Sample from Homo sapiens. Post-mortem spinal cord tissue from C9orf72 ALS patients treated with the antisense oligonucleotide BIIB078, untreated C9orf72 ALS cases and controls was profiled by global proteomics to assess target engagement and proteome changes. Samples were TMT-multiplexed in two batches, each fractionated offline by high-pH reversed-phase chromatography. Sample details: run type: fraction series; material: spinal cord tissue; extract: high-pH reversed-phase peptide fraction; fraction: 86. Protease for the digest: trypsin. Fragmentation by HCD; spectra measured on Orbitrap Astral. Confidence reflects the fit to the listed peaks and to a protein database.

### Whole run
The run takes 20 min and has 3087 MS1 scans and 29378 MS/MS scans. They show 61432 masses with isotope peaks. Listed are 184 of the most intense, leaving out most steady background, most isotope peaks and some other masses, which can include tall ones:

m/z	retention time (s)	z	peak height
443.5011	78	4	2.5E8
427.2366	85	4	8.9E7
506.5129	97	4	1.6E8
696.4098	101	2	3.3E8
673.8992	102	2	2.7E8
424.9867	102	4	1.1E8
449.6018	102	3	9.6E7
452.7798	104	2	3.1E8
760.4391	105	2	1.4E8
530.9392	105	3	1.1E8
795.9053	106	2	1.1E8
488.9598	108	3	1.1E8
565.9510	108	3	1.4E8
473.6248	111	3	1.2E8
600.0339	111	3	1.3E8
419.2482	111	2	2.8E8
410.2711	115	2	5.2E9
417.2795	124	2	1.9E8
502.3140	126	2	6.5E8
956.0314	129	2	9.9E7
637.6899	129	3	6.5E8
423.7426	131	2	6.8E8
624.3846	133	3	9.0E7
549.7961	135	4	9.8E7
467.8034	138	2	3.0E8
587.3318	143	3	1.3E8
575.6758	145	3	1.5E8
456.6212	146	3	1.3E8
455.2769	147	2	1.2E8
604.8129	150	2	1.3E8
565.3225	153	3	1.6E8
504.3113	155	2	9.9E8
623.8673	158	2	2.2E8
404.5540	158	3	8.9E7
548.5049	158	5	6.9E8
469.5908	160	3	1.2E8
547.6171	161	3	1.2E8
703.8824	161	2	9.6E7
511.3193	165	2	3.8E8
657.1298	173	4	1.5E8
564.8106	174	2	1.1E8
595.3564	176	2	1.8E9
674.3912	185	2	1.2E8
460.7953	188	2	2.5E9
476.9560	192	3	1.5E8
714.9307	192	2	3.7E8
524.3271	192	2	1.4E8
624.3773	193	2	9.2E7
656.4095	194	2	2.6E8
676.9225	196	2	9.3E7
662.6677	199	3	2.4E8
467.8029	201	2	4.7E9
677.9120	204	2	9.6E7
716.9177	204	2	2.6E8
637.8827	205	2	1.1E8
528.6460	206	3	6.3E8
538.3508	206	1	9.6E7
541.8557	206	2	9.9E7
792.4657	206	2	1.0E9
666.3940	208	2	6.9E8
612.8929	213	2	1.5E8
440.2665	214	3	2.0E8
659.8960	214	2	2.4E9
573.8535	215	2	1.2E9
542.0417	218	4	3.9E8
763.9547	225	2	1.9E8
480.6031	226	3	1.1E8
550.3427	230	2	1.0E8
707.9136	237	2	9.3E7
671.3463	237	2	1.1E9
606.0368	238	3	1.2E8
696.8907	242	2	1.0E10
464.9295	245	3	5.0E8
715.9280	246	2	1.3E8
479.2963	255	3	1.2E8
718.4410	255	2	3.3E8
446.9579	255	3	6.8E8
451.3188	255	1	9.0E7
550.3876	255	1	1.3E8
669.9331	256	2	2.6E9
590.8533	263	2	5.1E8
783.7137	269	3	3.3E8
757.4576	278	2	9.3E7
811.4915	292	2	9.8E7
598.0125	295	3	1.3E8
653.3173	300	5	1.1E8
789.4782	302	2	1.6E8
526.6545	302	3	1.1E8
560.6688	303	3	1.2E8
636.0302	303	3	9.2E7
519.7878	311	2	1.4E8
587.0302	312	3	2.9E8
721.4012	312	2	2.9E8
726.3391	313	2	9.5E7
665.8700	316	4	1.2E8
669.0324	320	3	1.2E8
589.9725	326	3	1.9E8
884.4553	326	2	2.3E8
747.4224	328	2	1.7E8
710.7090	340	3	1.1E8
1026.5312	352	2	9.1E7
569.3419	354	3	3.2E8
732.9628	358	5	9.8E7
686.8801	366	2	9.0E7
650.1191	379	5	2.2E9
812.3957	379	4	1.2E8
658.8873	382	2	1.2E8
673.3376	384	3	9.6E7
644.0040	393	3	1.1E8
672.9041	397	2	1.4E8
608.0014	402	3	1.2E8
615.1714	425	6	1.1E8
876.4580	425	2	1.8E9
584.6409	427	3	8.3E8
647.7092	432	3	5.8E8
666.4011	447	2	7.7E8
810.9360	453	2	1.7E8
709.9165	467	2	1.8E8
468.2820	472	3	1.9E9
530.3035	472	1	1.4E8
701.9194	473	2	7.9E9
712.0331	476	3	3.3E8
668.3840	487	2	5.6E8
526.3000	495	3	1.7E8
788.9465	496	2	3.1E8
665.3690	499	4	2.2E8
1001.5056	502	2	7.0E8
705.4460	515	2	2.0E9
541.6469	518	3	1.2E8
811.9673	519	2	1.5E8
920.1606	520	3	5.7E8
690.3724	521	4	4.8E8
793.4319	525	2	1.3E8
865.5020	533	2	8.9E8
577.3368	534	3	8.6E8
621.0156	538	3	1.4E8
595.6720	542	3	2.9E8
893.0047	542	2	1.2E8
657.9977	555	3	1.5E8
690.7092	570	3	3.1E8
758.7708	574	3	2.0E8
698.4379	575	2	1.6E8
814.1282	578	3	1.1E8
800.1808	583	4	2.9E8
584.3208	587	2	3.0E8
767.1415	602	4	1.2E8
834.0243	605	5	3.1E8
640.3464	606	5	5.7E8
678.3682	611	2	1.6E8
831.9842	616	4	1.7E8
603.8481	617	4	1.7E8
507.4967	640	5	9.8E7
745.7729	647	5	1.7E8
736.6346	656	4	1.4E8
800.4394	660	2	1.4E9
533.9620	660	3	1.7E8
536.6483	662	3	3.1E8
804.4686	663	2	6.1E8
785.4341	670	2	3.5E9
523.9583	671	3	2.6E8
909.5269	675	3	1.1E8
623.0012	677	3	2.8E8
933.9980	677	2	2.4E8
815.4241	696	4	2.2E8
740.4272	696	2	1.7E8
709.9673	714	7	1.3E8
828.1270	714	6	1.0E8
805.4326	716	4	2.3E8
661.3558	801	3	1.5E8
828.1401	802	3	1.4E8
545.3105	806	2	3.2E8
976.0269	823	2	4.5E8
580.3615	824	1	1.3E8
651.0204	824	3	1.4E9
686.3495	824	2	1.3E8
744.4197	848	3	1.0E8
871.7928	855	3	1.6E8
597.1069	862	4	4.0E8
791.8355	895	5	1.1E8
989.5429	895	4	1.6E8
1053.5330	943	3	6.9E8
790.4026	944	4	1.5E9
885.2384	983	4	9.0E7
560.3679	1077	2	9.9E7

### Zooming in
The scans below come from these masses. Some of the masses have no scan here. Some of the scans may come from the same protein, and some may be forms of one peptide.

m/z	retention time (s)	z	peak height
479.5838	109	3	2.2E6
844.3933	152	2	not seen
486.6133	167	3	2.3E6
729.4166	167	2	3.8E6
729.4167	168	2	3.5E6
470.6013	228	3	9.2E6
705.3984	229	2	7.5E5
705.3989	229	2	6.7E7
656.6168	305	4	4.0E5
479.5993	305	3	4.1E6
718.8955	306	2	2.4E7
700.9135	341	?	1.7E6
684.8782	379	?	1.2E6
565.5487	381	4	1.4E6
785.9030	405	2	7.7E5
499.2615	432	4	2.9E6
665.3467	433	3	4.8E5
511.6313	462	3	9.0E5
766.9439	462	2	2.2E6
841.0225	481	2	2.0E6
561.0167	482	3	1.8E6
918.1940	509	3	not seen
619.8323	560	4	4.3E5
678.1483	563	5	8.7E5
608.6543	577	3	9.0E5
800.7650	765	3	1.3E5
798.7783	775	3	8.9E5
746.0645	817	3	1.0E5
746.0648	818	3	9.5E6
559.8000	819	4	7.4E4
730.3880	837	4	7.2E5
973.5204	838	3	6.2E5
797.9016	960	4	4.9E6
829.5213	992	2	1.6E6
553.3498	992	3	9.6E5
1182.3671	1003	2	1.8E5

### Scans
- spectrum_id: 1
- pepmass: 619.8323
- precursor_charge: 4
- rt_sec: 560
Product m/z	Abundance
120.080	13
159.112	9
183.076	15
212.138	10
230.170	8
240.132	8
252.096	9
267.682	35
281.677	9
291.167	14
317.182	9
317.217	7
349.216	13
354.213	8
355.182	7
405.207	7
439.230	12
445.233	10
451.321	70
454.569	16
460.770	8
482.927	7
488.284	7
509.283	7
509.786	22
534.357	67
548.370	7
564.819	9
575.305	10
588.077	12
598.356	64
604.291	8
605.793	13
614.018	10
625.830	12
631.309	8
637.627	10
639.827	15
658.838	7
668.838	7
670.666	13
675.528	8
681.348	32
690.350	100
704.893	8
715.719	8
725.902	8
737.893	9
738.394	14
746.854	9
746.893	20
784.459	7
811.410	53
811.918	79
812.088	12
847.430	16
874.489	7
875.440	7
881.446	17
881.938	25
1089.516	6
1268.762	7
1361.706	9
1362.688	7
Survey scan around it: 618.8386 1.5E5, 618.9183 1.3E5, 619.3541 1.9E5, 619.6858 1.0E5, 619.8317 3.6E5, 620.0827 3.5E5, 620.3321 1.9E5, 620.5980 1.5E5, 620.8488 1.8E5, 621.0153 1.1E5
Sequence: [TMTpro]-TIRPMDMETIEASVM[Oxidation]K[TMTpro]
Reliability: 0.99
Next best: none
Fragment annotation:
451.321 → y1
598.356 → y2
349.216 → y3 2+
784.459 → y4
509.786 → b6 2+
575.305 → b7 2+
639.827 → b8 2+
690.350 → b9 2+
746.893 → b10 2+
811.410 → b11 2+
534.357 → y2-CH4SO
291.167 → y2-NH3 2+
317.217 → y3-CH4SO 2+
631.309 → b8-NH3 2+
1362.688 → b9-NH3
681.348 → b9-H2O 2+
737.893 → b10-H2O 2+
881.446 → b13-H2O 2+
881.938 → b13-NH3 2+
738.394 → b10-H2O 2+ iso1
811.918 → b11 2+ iso1

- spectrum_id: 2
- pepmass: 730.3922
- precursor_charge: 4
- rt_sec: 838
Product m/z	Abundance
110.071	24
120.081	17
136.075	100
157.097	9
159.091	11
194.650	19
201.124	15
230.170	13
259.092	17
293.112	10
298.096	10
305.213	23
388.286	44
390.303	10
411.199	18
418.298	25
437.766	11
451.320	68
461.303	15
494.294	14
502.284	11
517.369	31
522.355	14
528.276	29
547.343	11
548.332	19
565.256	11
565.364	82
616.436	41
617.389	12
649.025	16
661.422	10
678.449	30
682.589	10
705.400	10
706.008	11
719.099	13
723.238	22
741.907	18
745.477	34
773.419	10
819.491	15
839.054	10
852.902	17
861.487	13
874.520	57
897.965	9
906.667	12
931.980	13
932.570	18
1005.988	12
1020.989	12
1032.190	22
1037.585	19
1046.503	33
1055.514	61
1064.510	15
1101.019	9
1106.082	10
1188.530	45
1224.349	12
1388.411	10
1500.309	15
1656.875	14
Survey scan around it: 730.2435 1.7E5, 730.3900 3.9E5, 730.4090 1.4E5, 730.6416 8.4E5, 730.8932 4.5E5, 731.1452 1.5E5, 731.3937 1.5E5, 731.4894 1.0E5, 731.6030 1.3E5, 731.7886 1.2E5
Sequence: [TMTpro]-LVVEEYYEVLDHC[Carbamidomethyl]SSILNK[TMTpro]
Reliability: 0.99
Next best: none
Fragment annotation:
451.320 → y1
565.364 → y2
678.449 → y3
418.298 → b1
517.369 → b2
616.436 → b3
745.477 → b4
874.520 → b5
1037.585 → b6
1656.875 → b11
1020.989 → b14 2+
1064.510 → b15 2+
548.332 → y2-NH3
661.422 → y3-NH3
1055.514 → b15-H2O 2+
390.303 → a1
201.124 → int(SI)
259.092 → int(EE)
293.112 → int(EY)
298.096 → int(HC[Carbamidomethyl])
110.071 → imm(H)
136.075 → imm(Y)
305.213 → intact tag

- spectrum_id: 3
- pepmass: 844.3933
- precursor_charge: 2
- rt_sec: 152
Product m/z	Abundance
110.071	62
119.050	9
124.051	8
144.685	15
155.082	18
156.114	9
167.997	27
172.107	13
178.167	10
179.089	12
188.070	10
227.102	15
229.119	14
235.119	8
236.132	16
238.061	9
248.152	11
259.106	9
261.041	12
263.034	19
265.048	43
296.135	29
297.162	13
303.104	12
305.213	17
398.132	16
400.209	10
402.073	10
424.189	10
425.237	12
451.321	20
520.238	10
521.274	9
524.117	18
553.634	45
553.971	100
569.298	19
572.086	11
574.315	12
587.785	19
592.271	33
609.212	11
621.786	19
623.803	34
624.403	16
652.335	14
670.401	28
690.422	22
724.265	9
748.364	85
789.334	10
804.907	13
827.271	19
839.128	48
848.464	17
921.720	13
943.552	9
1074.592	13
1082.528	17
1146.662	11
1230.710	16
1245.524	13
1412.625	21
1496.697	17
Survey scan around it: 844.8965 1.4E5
Sequence: no confident match

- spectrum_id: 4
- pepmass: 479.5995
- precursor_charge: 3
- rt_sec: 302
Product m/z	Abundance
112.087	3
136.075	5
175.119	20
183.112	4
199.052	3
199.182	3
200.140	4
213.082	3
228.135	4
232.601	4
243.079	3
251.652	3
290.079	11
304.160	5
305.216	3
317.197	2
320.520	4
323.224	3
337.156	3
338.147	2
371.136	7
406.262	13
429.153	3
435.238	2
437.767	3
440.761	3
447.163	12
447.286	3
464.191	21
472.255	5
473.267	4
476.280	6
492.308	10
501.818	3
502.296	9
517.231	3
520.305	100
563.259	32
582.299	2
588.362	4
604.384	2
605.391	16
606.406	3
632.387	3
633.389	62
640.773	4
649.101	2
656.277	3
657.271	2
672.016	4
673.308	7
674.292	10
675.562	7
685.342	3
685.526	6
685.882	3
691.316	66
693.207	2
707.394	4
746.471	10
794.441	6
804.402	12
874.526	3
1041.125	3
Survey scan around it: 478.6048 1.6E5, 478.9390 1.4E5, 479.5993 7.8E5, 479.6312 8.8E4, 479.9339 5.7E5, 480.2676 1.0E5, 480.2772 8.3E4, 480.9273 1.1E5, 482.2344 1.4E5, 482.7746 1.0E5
Sequence: [TMTpro]-TNLLQVC[Carbamidomethyl]ER
Reliability: 0.99
Next best: none
Fragment annotation:
175.119 → y1
304.160 → y2
464.191 → y3
232.601 → y3 2+
563.259 → y4
691.316 → y5
804.402 → y6
406.262 → b1
520.305 → b2
633.389 → b3
746.471 → b4
874.526 → b5
447.163 → y3-NH3
673.308 → y5-H2O
674.292 → y5-NH3
337.156 → y5-H2O 2+
502.296 → b2-H2O
492.308 → a2
605.391 → a3
200.140 → int(NL-CO)
228.135 → int(NL)
290.079 → int(C[Carbamidomethyl]E)
112.087 → imm(R-NH3)
305.216 → intact tag

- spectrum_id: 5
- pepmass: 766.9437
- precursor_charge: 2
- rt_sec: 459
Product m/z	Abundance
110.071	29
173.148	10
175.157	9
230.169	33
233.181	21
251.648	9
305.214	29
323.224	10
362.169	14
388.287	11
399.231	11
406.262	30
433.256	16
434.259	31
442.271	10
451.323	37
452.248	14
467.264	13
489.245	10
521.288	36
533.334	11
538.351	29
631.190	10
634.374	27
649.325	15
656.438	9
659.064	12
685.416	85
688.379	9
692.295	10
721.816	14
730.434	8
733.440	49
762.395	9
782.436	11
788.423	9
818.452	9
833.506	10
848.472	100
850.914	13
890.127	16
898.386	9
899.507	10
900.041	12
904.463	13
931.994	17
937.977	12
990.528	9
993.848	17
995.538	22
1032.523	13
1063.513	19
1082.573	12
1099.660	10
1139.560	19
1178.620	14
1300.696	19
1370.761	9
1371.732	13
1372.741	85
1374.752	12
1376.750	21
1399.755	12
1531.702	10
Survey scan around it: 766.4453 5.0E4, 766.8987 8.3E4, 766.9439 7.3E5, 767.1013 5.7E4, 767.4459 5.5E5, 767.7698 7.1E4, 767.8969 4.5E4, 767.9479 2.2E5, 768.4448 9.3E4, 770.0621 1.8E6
Sequence: [TMTpro]-ESLVDFSK[TMTpro]
Reliability: 0.99
Next best: none
Fragment annotation:
451.323 → y1
538.351 → y2
685.416 → y3
899.507 → y5
434.259 → b1
521.288 → b2
634.374 → b3
733.440 → b4
848.472 → b5
995.538 → b6
1082.573 → b7
782.436 → y4-H2O
406.262 → a1
362.169 → int(VDF)
305.214 → intact tag

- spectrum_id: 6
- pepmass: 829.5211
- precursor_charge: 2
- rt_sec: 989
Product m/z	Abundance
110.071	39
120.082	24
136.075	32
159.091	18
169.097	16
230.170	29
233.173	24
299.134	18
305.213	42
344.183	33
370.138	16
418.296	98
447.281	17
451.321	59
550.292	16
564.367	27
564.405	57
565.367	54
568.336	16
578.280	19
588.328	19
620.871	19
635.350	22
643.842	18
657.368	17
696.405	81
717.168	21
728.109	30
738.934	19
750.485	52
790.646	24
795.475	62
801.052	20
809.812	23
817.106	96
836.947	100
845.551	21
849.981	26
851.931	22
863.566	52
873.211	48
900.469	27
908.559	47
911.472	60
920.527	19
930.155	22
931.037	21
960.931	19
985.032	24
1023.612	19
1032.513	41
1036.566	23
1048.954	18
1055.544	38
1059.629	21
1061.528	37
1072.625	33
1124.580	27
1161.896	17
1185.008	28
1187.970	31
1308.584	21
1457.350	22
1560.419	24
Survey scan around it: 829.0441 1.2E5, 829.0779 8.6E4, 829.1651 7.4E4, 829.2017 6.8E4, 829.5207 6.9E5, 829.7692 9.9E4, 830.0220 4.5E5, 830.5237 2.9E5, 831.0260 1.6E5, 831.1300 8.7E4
Sequence: [TMTpro]-LFMVLWLK[TMTpro]
Reliability: 0.99
Next best: none
Fragment annotation:
451.321 → y1
564.405 → y2
750.485 → y3
863.566 → y4
620.871 → y7 2+
418.296 → b1
565.367 → b2
696.405 → b3
795.475 → b4
908.559 → b5
845.551 → y4-H2O
120.082 → imm(F)
159.091 → imm(W)
305.213 → intact tag

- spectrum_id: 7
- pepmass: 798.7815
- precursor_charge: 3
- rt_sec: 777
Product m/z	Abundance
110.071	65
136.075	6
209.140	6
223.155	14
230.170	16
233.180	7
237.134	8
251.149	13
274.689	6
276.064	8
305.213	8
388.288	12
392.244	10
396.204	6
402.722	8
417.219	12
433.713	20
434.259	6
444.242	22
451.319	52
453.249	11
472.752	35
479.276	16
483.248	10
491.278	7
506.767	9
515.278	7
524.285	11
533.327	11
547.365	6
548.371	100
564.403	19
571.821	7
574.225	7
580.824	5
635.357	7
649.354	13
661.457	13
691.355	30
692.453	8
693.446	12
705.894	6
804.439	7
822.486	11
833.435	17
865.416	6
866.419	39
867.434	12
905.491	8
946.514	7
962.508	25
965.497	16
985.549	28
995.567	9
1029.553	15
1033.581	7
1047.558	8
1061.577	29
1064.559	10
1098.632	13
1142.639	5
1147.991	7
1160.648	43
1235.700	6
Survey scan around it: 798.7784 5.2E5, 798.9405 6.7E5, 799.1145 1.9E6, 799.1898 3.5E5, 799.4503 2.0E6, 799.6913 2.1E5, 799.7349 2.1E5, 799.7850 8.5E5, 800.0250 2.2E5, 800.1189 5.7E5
Sequence: [TMTpro]-LDGNELTLADC[Carbamidomethyl]NLLPK[TMTpro]
Reliability: 0.90
Next best: none
Fragment annotation:
451.319 → y1
548.371 → y2
274.689 → y2 2+
661.457 → y3
533.327 → b2
833.435 → b5
946.514 → b6
1047.558 → b7
1160.648 → b8
1029.553 → b7-H2O
1142.639 → b8-H2O
305.213 → intact tag

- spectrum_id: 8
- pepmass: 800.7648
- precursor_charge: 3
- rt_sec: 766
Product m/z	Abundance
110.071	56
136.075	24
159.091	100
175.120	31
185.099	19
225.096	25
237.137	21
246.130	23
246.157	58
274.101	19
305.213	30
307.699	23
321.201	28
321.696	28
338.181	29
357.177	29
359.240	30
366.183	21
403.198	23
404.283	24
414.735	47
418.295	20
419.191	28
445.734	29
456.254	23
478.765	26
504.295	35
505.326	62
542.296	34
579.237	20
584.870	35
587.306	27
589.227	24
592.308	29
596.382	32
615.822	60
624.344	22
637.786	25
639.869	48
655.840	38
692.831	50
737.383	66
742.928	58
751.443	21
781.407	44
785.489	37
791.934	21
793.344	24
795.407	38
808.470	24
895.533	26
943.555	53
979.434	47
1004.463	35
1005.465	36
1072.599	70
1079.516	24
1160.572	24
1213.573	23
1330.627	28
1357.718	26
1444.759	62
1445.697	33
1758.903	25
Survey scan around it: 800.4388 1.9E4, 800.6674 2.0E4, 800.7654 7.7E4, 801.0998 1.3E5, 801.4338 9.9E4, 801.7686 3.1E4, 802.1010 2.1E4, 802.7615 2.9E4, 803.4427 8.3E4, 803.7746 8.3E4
Sequence: [TMTpro]-LSHWQSEGVEASILAELAR
Reliability: 0.99
Next best: none
Fragment annotation:
175.120 → y1
246.157 → y2
359.240 → y3
785.489 → y7
943.555 → y9
1072.599 → y10
1357.718 → y13
1444.759 → y14
1758.903 → y16
418.295 → b1
505.326 → b2
321.696 → b3 2+
414.735 → b4 2+
478.765 → b5 2+
542.296 → y5-NH3
655.840 → b9-H2O 2+
274.101 → int(SEG)
357.177 → int(GVEA)
110.071 → imm(H)
159.091 → imm(W)
305.213 → intact tag

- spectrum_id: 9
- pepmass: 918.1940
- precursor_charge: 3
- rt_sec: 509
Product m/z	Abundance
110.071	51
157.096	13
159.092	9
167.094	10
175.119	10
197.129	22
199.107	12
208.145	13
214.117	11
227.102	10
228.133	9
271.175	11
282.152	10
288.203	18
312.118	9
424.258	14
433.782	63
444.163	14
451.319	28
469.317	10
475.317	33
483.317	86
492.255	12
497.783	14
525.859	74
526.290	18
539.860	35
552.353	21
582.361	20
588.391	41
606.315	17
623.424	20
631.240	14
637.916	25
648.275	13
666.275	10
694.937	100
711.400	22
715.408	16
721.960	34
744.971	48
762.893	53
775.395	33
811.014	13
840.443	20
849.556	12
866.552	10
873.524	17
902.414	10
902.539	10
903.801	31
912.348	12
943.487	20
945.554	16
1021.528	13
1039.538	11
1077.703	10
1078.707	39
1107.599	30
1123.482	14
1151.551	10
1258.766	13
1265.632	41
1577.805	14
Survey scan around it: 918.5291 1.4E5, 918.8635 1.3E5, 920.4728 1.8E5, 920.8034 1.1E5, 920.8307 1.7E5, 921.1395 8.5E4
Sequence: [TMTpro]-K[TMTpro]EVIPVNVPEAQEEMK[TMTpro]
Reliability: 0.99
Next best: none
Fragment annotation:
451.319 → y1
582.361 → y2
711.400 → y3
840.443 → y4
1039.538 → y6
1265.632 → y8
1577.805 → y11
866.552 → b2
433.782 → b2 2+
483.317 → b3 2+
1078.707 → b4
539.860 → b4 2+
588.391 → b5 2+
637.916 → b6 2+
694.937 → b7 2+
1021.528 → y6-H2O
1151.551 → y7-NH3

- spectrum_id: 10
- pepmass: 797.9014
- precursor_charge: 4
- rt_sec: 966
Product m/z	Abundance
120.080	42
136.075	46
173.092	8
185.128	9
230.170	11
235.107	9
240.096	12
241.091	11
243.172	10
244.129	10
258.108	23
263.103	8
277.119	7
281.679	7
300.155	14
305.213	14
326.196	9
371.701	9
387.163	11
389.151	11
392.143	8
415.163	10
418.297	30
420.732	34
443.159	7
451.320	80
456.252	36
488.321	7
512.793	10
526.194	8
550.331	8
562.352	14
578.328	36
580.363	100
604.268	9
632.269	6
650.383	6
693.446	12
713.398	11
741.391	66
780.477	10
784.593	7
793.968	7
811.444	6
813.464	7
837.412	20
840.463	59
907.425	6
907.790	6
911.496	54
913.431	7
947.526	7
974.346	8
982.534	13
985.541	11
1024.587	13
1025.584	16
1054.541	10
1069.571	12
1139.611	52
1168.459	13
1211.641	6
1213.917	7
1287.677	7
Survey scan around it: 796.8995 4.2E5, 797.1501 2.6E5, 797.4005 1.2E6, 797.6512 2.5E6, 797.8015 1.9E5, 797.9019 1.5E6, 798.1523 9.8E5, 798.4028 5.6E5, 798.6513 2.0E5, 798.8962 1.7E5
Sequence: [TMTpro]-LC[Carbamidomethyl]YVALDFEQEMAMAASSSSLEK[TMTpro]
Reliability: 0.99
Next best: none
Fragment annotation:
451.320 → y1
580.363 → y2
693.446 → y3
780.477 → y4
418.297 → b1
578.328 → b2
741.391 → b3
840.463 → b4
911.496 → b5
1024.587 → b6
1139.611 → b7
562.352 → y2-H2O
281.679 → y2-H2O 2+
550.331 → a2
713.398 → a3
185.128 → int(AL)
235.107 → int(DF-CO)
240.096 → int(EQ-H2O)
258.108 → int(EQ)
263.103 → int(DF)
277.119 → int(FE)
300.155 → int(ALD)
389.151 → int(QEM)
392.143 → int(DFE)
120.080 → imm(F)
136.075 → imm(Y)
305.213 → intact tag
1025.584 → b6 iso1

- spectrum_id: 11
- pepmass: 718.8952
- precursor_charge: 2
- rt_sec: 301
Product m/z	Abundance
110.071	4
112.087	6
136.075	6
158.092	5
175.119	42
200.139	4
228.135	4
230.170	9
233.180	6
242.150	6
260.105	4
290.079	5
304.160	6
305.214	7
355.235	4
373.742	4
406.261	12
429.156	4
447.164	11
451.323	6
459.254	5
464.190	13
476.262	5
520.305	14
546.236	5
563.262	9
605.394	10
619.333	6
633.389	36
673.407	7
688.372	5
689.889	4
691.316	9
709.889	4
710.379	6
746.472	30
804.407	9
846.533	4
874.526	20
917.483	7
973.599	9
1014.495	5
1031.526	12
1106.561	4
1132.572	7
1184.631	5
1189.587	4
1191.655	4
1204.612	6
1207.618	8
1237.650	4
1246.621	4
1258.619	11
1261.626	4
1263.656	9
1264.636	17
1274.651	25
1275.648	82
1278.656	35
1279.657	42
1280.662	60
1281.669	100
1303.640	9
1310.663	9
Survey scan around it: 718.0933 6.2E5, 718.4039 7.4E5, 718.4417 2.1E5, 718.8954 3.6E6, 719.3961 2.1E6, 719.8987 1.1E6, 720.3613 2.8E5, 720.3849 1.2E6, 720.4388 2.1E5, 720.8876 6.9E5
The same neutral mass as scan 4, in a different charge state and at about the same time. Recurring here: scan 4's b4, b5, y1, y2, y3, y4, y5 and y6.
Sequence: [TMTpro]-TNLLQVC[Carbamidomethyl]ER
Reliability: 0.99
Next best: none
Fragment annotation:
175.119 → y1
304.160 → y2
464.190 → y3
563.262 → y4
691.316 → y5
804.407 → y6
917.483 → y7
1031.526 → y8
406.261 → b1
520.305 → b2
633.389 → b3
746.472 → b4
874.526 → b5
973.599 → b6
158.092 → y1-NH3
447.164 → y3-NH3
546.236 → y4-NH3
1014.495 → y8-NH3
605.394 → a3
846.533 → a5
709.889 → parent-H2O 2+
710.379 → parent-NH3 2+
355.235 → int(LLQ)
112.087 → imm(R-NH3)
305.214 → intact tag

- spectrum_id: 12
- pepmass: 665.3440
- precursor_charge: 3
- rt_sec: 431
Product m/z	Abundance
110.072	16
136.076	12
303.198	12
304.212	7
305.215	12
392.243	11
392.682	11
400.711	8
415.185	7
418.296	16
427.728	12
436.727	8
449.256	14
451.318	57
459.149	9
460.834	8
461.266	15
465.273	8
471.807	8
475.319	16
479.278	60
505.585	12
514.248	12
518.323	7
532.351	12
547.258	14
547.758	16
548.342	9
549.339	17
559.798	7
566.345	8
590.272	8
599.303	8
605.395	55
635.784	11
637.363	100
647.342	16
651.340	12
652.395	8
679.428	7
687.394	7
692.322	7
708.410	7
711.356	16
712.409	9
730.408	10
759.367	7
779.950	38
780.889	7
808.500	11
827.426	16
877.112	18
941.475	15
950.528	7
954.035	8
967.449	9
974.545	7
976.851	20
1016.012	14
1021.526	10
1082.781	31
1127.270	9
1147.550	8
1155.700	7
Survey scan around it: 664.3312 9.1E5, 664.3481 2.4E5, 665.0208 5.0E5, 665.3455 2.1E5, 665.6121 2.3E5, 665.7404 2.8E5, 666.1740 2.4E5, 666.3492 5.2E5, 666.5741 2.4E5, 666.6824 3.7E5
Sequence: [TMTpro]-LMYDNTSEMPGK[TMTpro]
Reliability: 0.99
Next best: none
Fragment annotation:
451.318 → y1
605.395 → y3
303.198 → y3 2+
418.296 → b1
549.339 → b2
712.409 → b3
827.426 → b4
941.475 → b5
136.076 → imm(Y)
305.215 → intact tag

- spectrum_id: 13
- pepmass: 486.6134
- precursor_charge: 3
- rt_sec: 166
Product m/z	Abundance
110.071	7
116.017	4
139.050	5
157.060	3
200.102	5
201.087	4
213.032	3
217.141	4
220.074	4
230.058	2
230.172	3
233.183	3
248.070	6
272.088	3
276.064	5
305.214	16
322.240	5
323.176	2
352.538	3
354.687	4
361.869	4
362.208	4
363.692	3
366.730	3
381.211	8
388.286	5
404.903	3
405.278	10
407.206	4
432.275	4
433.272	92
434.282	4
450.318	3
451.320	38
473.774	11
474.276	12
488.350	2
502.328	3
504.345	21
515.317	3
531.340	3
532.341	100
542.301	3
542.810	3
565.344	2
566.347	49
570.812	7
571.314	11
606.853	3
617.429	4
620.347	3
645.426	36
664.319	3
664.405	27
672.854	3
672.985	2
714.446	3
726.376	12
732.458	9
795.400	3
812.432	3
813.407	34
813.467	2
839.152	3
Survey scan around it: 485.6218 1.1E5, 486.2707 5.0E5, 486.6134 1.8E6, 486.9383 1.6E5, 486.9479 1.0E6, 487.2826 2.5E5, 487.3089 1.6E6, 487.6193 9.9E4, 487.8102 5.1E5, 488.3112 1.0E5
Sequence: [TMTpro]-QVISC[Carbamidomethyl]DK[TMTpro]
Reliability: 0.99
Next best: none
Fragment annotation:
451.320 → y1
566.347 → y2
726.376 → y3
363.692 → y3 2+
813.407 → y4
407.206 → y4 2+
433.272 → b1
532.341 → b2
645.426 → b3
732.458 → b4
354.687 → y3-H2O 2+
795.400 → y4-H2O
515.317 → b2-NH3
714.446 → b4-H2O
405.278 → a1
504.345 → a2
617.429 → a3
220.074 → int(SC[Carbamidomethyl]-CO)
230.058 → int(SC[Carbamidomethyl]-H2O)
248.070 → int(SC[Carbamidomethyl])
276.064 → int(C[Carbamidomethyl]D)
305.214 → intact tag

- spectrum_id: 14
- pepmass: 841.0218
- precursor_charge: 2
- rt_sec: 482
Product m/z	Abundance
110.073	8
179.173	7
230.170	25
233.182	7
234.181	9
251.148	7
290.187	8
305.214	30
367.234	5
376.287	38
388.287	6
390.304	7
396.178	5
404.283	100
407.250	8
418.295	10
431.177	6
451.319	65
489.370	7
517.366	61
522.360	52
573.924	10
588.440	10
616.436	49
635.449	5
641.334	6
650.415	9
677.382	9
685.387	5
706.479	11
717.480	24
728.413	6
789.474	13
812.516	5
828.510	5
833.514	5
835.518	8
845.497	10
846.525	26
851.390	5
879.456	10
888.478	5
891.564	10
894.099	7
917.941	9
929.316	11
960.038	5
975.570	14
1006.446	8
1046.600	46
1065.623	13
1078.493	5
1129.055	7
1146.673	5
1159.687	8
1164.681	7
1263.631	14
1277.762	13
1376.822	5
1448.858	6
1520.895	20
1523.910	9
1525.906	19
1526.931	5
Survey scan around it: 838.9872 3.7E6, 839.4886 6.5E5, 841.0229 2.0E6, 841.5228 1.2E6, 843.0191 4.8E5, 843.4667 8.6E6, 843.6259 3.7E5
Sequence: [TMTpro]-VIVTEEAIAK[TMTpro]
Reliability: 0.99
Next best: none
Fragment annotation:
451.319 → y1
522.360 → y2
635.449 → y3
706.479 → y4
835.518 → y5
1065.623 → y7
1164.681 → y8
1277.762 → y9
404.283 → b1
517.366 → b2
616.436 → b3
717.480 → b4
846.525 → b5
975.570 → b6
1046.600 → b7
1159.687 → b8
1146.673 → y8-H2O
828.510 → b5-H2O
376.287 → a1
489.370 → a2
588.440 → a3
431.177 → int(TEEA)
305.214 → intact tag

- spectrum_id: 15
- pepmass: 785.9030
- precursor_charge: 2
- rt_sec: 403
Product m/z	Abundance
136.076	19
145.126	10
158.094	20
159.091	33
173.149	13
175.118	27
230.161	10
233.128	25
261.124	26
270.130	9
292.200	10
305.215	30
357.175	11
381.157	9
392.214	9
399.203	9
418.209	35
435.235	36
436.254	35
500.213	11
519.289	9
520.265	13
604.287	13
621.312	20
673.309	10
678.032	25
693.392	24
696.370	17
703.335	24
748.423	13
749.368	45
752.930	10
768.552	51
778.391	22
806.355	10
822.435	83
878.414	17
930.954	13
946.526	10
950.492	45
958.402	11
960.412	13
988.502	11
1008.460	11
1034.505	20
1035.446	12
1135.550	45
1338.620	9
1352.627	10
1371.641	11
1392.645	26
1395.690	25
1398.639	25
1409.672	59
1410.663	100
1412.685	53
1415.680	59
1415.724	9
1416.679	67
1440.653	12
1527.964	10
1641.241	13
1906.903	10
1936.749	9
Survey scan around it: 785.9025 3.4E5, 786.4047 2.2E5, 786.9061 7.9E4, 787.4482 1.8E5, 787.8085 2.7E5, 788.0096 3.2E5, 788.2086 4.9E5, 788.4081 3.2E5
Sequence: [TMTpro]-MTGVEQWPYR
Reliability: 0.99
Next best: none
Fragment annotation:
175.118 → y1
435.235 → y3
621.312 → y4
749.368 → y5
878.414 → y6
1034.505 → y8
1135.550 → y9
436.254 → b1
693.392 → b4
822.435 → b5
950.492 → b6
158.094 → y1-NH3
418.209 → y3-NH3
604.287 → y4-NH3
519.289 → b2-H2O
357.175 → int(VEQ)
136.076 → imm(Y)
159.091 → imm(W)
305.215 → intact tag

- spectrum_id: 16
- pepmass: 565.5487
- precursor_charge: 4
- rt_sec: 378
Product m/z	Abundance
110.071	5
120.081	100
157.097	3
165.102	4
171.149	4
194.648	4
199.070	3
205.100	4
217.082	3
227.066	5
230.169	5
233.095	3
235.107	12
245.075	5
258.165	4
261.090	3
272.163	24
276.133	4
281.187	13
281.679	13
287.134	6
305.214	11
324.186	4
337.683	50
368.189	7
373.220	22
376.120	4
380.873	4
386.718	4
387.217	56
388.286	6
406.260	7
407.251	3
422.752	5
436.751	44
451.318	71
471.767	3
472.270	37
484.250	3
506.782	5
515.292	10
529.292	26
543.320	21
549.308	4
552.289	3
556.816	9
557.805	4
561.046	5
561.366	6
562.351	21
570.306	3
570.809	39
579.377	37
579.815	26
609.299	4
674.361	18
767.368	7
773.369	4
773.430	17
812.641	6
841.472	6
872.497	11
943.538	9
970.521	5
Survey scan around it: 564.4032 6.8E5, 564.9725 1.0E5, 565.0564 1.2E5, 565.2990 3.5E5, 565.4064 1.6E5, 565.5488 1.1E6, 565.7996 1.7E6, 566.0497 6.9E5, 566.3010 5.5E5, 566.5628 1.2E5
Sequence: [TMTpro]-THMVVANTMEDFQK[TMTpro]
Reliability: 0.99
Next best: none
Fragment annotation:
451.318 → y1
579.377 → y2
841.472 → y4
970.521 → y5
406.260 → b1
543.320 → b2
272.163 → b2 2+
674.361 → b3
337.683 → b3 2+
773.430 → b4
387.217 → b4 2+
872.497 → b5
436.751 → b5 2+
943.538 → b6
472.270 → b6 2+
529.292 → b7 2+
579.815 → b8 2+
767.368 → b11 2+
561.366 → y2-H2O
562.351 → y2-NH3
281.679 → y2-NH3 2+
570.809 → b8-H2O 2+
561.046 → parent-H2O 4+
205.100 → int(TM-CO)
217.082 → int(ED-CO)
227.066 → int(ED-H2O)
233.095 → int(TM)
245.075 → int(ED)
261.090 → int(ME)
276.133 → int(FQ)
287.134 → int(ANT)
110.071 → imm(H)
120.081 → imm(F)
305.214 → intact tag

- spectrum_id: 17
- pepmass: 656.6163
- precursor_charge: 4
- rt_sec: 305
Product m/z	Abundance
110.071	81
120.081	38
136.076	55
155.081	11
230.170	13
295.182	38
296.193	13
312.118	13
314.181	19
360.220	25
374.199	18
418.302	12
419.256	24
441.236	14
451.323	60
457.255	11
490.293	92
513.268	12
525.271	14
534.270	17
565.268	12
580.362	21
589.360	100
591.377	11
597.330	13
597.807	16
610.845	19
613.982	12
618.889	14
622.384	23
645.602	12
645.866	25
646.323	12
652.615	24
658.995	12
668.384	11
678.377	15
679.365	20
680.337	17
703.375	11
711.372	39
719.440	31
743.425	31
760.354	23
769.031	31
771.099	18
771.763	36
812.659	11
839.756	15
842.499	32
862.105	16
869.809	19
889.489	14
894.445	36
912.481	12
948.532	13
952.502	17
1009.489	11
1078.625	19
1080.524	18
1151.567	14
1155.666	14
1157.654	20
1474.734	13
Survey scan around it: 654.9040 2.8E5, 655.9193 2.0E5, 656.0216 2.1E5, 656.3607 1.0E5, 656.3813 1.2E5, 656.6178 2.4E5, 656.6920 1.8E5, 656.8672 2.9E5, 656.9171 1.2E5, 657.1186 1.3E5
Sequence: [TMTpro]-NAVPPVIHSPNDHVVYEK[TMTpro]
Reliability: 0.99
Next best: none
Fragment annotation:
451.323 → y1
580.362 → y2
743.425 → y3
842.499 → y4
1078.625 → y6
597.330 → y7 2+
419.256 → b1
490.293 → b2
589.360 → b3
1474.734 → y10-NH3
912.481 → y13-NH3 2+
110.071 → imm(H)
136.076 → imm(Y)

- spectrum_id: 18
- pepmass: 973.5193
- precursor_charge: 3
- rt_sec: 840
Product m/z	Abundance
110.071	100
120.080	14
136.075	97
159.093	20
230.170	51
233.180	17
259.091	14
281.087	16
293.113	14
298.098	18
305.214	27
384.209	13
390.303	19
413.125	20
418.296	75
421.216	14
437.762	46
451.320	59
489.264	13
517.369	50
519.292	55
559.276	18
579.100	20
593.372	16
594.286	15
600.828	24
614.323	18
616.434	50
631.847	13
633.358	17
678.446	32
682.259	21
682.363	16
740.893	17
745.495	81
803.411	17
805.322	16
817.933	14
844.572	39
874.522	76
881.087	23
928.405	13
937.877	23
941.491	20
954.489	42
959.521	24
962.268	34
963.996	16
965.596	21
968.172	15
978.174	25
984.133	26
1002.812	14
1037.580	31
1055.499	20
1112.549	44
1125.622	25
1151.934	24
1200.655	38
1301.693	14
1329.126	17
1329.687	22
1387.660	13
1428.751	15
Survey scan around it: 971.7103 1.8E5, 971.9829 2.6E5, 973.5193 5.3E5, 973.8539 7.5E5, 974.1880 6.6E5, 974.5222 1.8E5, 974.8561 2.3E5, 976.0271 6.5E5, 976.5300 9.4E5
Same neutral mass as scan 2, at another charge and at about the same time. The peaks in common include scan 2's b1, b2, b3, b5, b6, y1 and y3.
Sequence: [TMTpro]-LVVEEYYEVLDHC[Carbamidomethyl]SSILNK[TMTpro]
Reliability: 0.99
Next best: none
Fragment annotation:
451.320 → y1
678.446 → y3
965.596 → y6
1125.622 → y7
631.847 → y8 2+
941.491 → y13 2+
418.296 → b1
517.369 → b2
616.434 → b3
874.522 → b5
1037.580 → b6
1200.655 → b7
1329.687 → b8
1428.751 → b9
1055.499 → b15-H2O 2+
390.303 → a1
1301.693 → a8
259.091 → int(EE)
293.113 → int(EY)
298.098 → int(HC[Carbamidomethyl])
413.125 → int(DHC[Carbamidomethyl])
110.071 → imm(H)
136.075 → imm(Y)
305.214 → intact tag

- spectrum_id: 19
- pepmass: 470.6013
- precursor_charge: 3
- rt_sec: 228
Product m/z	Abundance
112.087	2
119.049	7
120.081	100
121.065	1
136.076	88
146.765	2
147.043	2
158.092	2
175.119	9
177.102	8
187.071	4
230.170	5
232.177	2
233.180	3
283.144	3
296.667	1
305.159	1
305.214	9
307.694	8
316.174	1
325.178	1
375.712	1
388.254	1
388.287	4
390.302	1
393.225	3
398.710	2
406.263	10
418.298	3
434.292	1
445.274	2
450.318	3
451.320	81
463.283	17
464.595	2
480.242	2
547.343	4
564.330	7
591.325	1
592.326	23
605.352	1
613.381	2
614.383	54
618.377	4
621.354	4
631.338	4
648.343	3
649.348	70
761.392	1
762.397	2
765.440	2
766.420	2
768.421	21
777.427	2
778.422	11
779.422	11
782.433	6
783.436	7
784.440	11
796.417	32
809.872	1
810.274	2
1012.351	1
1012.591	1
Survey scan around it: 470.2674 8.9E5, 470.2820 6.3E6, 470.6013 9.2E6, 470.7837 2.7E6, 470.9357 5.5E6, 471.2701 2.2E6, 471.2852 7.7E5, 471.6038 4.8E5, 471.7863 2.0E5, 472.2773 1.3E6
Sequence: [TMTpro]-TGEGFYK[TMTpro]
Reliability: 0.99
Next best: none
Fragment annotation:
451.320 → y1
614.383 → y2
307.694 → y2 2+
406.263 → b1
463.283 → b2
592.326 → b3
649.348 → b4
796.417 → b5
434.292 → y1-NH3
445.274 → b2-H2O
631.338 → b4-H2O
564.330 → a3
621.354 → a4
768.421 → a5
464.595 → parent-H2O 3+
187.071 → int(GE)
120.081 → imm(F)
136.076 → imm(Y)
305.214 → intact tag

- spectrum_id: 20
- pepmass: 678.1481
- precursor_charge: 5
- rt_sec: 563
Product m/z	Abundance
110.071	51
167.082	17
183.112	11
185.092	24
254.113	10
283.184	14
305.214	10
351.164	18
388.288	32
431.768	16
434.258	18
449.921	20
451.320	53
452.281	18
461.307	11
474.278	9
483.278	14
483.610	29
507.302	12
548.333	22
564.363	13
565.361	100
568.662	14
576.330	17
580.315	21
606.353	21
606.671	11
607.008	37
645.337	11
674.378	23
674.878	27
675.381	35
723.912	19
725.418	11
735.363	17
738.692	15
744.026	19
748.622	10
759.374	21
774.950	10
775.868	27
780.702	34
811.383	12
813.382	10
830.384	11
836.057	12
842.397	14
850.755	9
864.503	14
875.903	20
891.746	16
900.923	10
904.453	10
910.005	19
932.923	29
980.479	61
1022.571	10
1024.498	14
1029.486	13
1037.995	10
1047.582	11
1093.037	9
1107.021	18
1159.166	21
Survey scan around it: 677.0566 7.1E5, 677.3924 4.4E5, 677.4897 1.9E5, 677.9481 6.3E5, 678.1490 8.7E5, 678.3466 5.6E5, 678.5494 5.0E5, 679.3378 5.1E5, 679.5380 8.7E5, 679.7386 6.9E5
Sequence: [TMTpro]-FIVDGWHEM[Oxidation]DAENPLHQPSPSLNK[TMTpro] at M+1
Reliability: 0.98
Next best: none
Fragment annotation:
451.320 → y1
283.184 → y2 2+
431.768 → y5 2+
850.755 → y19 3+
452.281 → b1
565.361 → b2
1022.571 → b6
580.315 → b7 2+
775.868 → b10 2+
811.383 → b11 2+
875.903 → b12 2+
932.923 → b13 2+
1037.995 → b15 2+
780.702 → b17 3+
548.333 → y2-NH3
1029.486 → b15-NH3 2+
110.071 → imm(H)
305.214 → intact tag

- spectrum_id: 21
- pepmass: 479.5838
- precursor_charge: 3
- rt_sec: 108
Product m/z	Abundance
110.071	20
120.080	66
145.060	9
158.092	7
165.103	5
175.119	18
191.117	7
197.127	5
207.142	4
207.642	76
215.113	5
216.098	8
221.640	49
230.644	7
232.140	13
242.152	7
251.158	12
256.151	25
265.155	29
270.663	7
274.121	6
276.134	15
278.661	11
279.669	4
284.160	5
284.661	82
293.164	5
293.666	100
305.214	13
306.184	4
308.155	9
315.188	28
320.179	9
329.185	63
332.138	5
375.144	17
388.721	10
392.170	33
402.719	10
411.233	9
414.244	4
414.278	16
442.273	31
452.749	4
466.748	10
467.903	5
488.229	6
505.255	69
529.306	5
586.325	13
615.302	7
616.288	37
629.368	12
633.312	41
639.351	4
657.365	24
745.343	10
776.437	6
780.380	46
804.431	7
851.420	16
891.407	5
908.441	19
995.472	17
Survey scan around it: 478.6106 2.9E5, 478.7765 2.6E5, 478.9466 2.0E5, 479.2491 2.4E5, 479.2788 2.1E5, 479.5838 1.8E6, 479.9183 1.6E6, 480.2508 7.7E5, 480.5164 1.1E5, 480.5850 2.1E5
Sequence: [TMTpro]-HSGAFQLC[Carbamidomethyl]GR
Reliability: 0.99
Next best: none
Fragment annotation:
175.119 → y1
232.140 → y2
392.170 → y3
505.255 → y4
633.312 → y5
780.380 → y6
851.420 → y7
908.441 → y8
995.472 → y9
442.273 → b1
221.640 → b1 2+
529.306 → b2
265.155 → b2 2+
586.325 → b3
293.666 → b3 2+
657.365 → b4
329.185 → b4 2+
804.431 → b5
402.719 → b5 2+
466.748 → b6 2+
158.092 → y1-NH3
215.113 → y2-NH3
375.144 → y3-NH3
488.229 → y4-NH3
616.288 → y5-NH3
891.407 → y8-NH3
256.151 → b2-H2O 2+
284.661 → b3-H2O 2+
639.351 → b4-H2O
320.179 → b4-H2O 2+
414.278 → a1
629.368 → a4
776.437 → a5
145.060 → int(SG)
216.098 → int(SGA)
274.121 → int(LC[Carbamidomethyl])
276.134 → int(FQ)
110.071 → imm(H)
120.080 → imm(F)
305.214 → intact tag

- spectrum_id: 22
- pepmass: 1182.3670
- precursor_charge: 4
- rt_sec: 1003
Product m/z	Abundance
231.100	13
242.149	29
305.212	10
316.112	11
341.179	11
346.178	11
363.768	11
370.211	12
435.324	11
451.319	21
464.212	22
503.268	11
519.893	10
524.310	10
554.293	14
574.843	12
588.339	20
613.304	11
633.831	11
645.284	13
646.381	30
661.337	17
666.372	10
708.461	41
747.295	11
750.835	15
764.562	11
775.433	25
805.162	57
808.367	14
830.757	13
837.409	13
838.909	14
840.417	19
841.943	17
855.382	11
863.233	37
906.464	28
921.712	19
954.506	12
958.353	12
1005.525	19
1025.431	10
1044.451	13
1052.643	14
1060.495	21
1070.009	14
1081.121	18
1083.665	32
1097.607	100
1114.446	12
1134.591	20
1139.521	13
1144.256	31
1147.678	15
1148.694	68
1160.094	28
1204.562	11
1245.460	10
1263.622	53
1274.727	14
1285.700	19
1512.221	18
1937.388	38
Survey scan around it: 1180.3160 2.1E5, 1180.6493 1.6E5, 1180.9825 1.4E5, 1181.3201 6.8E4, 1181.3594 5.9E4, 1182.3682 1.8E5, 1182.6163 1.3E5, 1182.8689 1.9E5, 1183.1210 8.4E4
Sequence: [TMTpro]-NNIEMVEEGISTC[Carbamidomethyl]ENLQDLLLSSNSLQQLPETIGSLK[TMTpro] at M+1
Reliability: 0.85
Next best: another sequence or form (prob. 0.15)
Fragment annotation:
451.319 → y1
708.461 → y4
1148.694 → y8
574.843 → y8 2+
646.381 → b3
775.433 → b4
906.464 → b5
1005.525 → b6
1134.591 → b7
1263.622 → b8
1285.700 → y21-H2O 2+
316.112 → int(EEG)
370.211 → int(LQQ)
305.212 → intact tag

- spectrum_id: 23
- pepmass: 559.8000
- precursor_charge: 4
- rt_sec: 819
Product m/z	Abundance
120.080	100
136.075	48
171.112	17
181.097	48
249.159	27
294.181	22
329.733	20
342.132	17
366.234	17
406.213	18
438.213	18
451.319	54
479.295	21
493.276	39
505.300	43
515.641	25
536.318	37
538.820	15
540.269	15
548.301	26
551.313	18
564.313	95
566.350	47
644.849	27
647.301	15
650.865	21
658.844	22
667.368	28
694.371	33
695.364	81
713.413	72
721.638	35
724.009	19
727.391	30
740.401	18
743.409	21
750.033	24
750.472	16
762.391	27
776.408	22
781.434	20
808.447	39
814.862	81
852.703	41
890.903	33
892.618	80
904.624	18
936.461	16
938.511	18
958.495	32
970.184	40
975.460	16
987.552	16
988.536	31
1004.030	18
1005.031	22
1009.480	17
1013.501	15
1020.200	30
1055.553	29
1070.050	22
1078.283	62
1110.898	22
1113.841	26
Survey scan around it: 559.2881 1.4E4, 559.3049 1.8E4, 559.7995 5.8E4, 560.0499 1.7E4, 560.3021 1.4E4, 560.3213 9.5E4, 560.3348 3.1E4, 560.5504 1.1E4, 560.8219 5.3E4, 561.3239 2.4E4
Sequence: [TMTpro]-MGAPESGLAEYLFDK[TMTpro]
Reliability: 0.90
Next best: none
Fragment annotation:
451.319 → y1
566.350 → y2
713.413 → y3
493.276 → b2
564.313 → b3
536.318 → a3
120.080 → imm(F)
136.075 → imm(Y)

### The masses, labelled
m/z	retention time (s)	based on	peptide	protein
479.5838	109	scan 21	[TMTpro]-HSGAFQLC[Carbamidomethyl]GR	UBR1
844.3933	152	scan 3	unassigned	-
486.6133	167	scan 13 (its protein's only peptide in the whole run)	[TMTpro]-QVISC[Carbamidomethyl]DK[TMTpro]	DIRAS2 (or a close relative) (rests on one peptide)
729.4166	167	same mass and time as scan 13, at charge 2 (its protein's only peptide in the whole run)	[TMTpro]-QVISC[Carbamidomethyl]DK[TMTpro]	DIRAS2 (or a close relative) (rests on one peptide)
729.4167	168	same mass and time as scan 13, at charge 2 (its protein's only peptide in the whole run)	[TMTpro]-QVISC[Carbamidomethyl]DK[TMTpro]	DIRAS2 (or a close relative) (rests on one peptide)
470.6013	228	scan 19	[TMTpro]-TGEGFYK[TMTpro]	HADH
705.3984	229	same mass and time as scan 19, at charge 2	[TMTpro]-TGEGFYK[TMTpro]	HADH
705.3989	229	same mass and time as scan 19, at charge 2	[TMTpro]-TGEGFYK[TMTpro]	HADH
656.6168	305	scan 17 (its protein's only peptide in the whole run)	[TMTpro]-NAVPPVIHSPNDHVVYEK[TMTpro]	IL1RAP (rests on one peptide)
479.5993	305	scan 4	[TMTpro]-TNLLQVC[Carbamidomethyl]ER	VCL
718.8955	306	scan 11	[TMTpro]-TNLLQVC[Carbamidomethyl]ER	VCL
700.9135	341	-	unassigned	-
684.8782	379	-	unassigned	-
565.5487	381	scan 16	[TMTpro]-THMVVANTMEDFQK[TMTpro]	EPRS1
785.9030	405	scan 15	[TMTpro]-MTGVEQWPYR	CCT3
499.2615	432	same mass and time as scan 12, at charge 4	[TMTpro]-LMYDNTSEMPGK[TMTpro]	UBR1
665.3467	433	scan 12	[TMTpro]-LMYDNTSEMPGK[TMTpro]	UBR1
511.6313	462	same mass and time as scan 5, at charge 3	[TMTpro]-ESLVDFSK[TMTpro]	HADH
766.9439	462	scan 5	[TMTpro]-ESLVDFSK[TMTpro]	HADH
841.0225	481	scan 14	[TMTpro]-VIVTEEAIAK[TMTpro]	AARS1
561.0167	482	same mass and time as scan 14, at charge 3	[TMTpro]-VIVTEEAIAK[TMTpro]	AARS1
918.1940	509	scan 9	[TMTpro]-K[TMTpro]EVIPVNVPEAQEEMK[TMTpro]	EPRS1
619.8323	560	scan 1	[TMTpro]-TIRPMDMETIEASVM[Oxidation]K[TMTpro]	PDHB
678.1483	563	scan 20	[TMTpro]-FIVDGWHEM[Oxidation]DAENPLHQPSPSLNK[TMTpro] at M+1	HADH
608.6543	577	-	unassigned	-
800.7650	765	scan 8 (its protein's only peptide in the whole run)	[TMTpro]-LSHWQSEGVEASILAELAR	PIGQ (rests on one peptide)
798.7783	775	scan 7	[TMTpro]-LDGNELTLADC[Carbamidomethyl]NLLPK[TMTpro]	CLIC1
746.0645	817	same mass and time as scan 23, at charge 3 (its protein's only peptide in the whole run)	[TMTpro]-MGAPESGLAEYLFDK[TMTpro]	FTH1 (rests on one peptide)
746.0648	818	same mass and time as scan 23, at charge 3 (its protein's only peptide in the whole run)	[TMTpro]-MGAPESGLAEYLFDK[TMTpro]	FTH1 (rests on one peptide)
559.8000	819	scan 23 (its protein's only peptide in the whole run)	[TMTpro]-MGAPESGLAEYLFDK[TMTpro]	FTH1 (rests on one peptide)
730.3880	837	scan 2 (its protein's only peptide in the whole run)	[TMTpro]-LVVEEYYEVLDHC[Carbamidomethyl]SSILNK[TMTpro]	AIP (rests on one peptide)
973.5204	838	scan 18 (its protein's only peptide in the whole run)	[TMTpro]-LVVEEYYEVLDHC[Carbamidomethyl]SSILNK[TMTpro]	AIP (rests on one peptide)
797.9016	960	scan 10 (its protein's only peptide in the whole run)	[TMTpro]-LC[Carbamidomethyl]YVALDFEQEMAMAASSSSLEK[TMTpro]	POTEI (rests on one peptide)
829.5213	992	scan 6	[TMTpro]-LFMVLWLK[TMTpro]	CLIC1
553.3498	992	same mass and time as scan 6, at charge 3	[TMTpro]-LFMVLWLK[TMTpro]	CLIC1
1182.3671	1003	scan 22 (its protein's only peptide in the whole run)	[TMTpro]-NNIEMVEEGISTC[Carbamidomethyl]ENLQDLLLSSNSLQQLPETIGSLK[TMTpro] at M+1	ERBIN (rests on one peptide)

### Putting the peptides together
- Scans 5, 19 and 20: 3 peptides of Hydroxyacyl-coenzyme A dehydrogenase, mitochondrial (HADH, Q16836). These scans cover residues 195-202, 272-295 and 306-312 of its 314 residues.
- Scans 6 and 7: 2 peptides of Chloride intracellular channel protein 1 (CLIC1, O00299). These scans cover residues 30-37 and 168-183 of its 241 residues.
- Scans 9 and 16: 2 peptides of Bifunctional glutamate/proline--tRNA ligase (EPRS1, P07814). These scans cover residues 513-528 and 1422-1435 of its 1512 residues.
- Scans 12 and 21: 2 peptides of E3 ubiquitin-protein ligase UBR1 (UBR1, Q8IWV7). These scans cover residues 92-101 and 1050-1061 of its 1749 residues.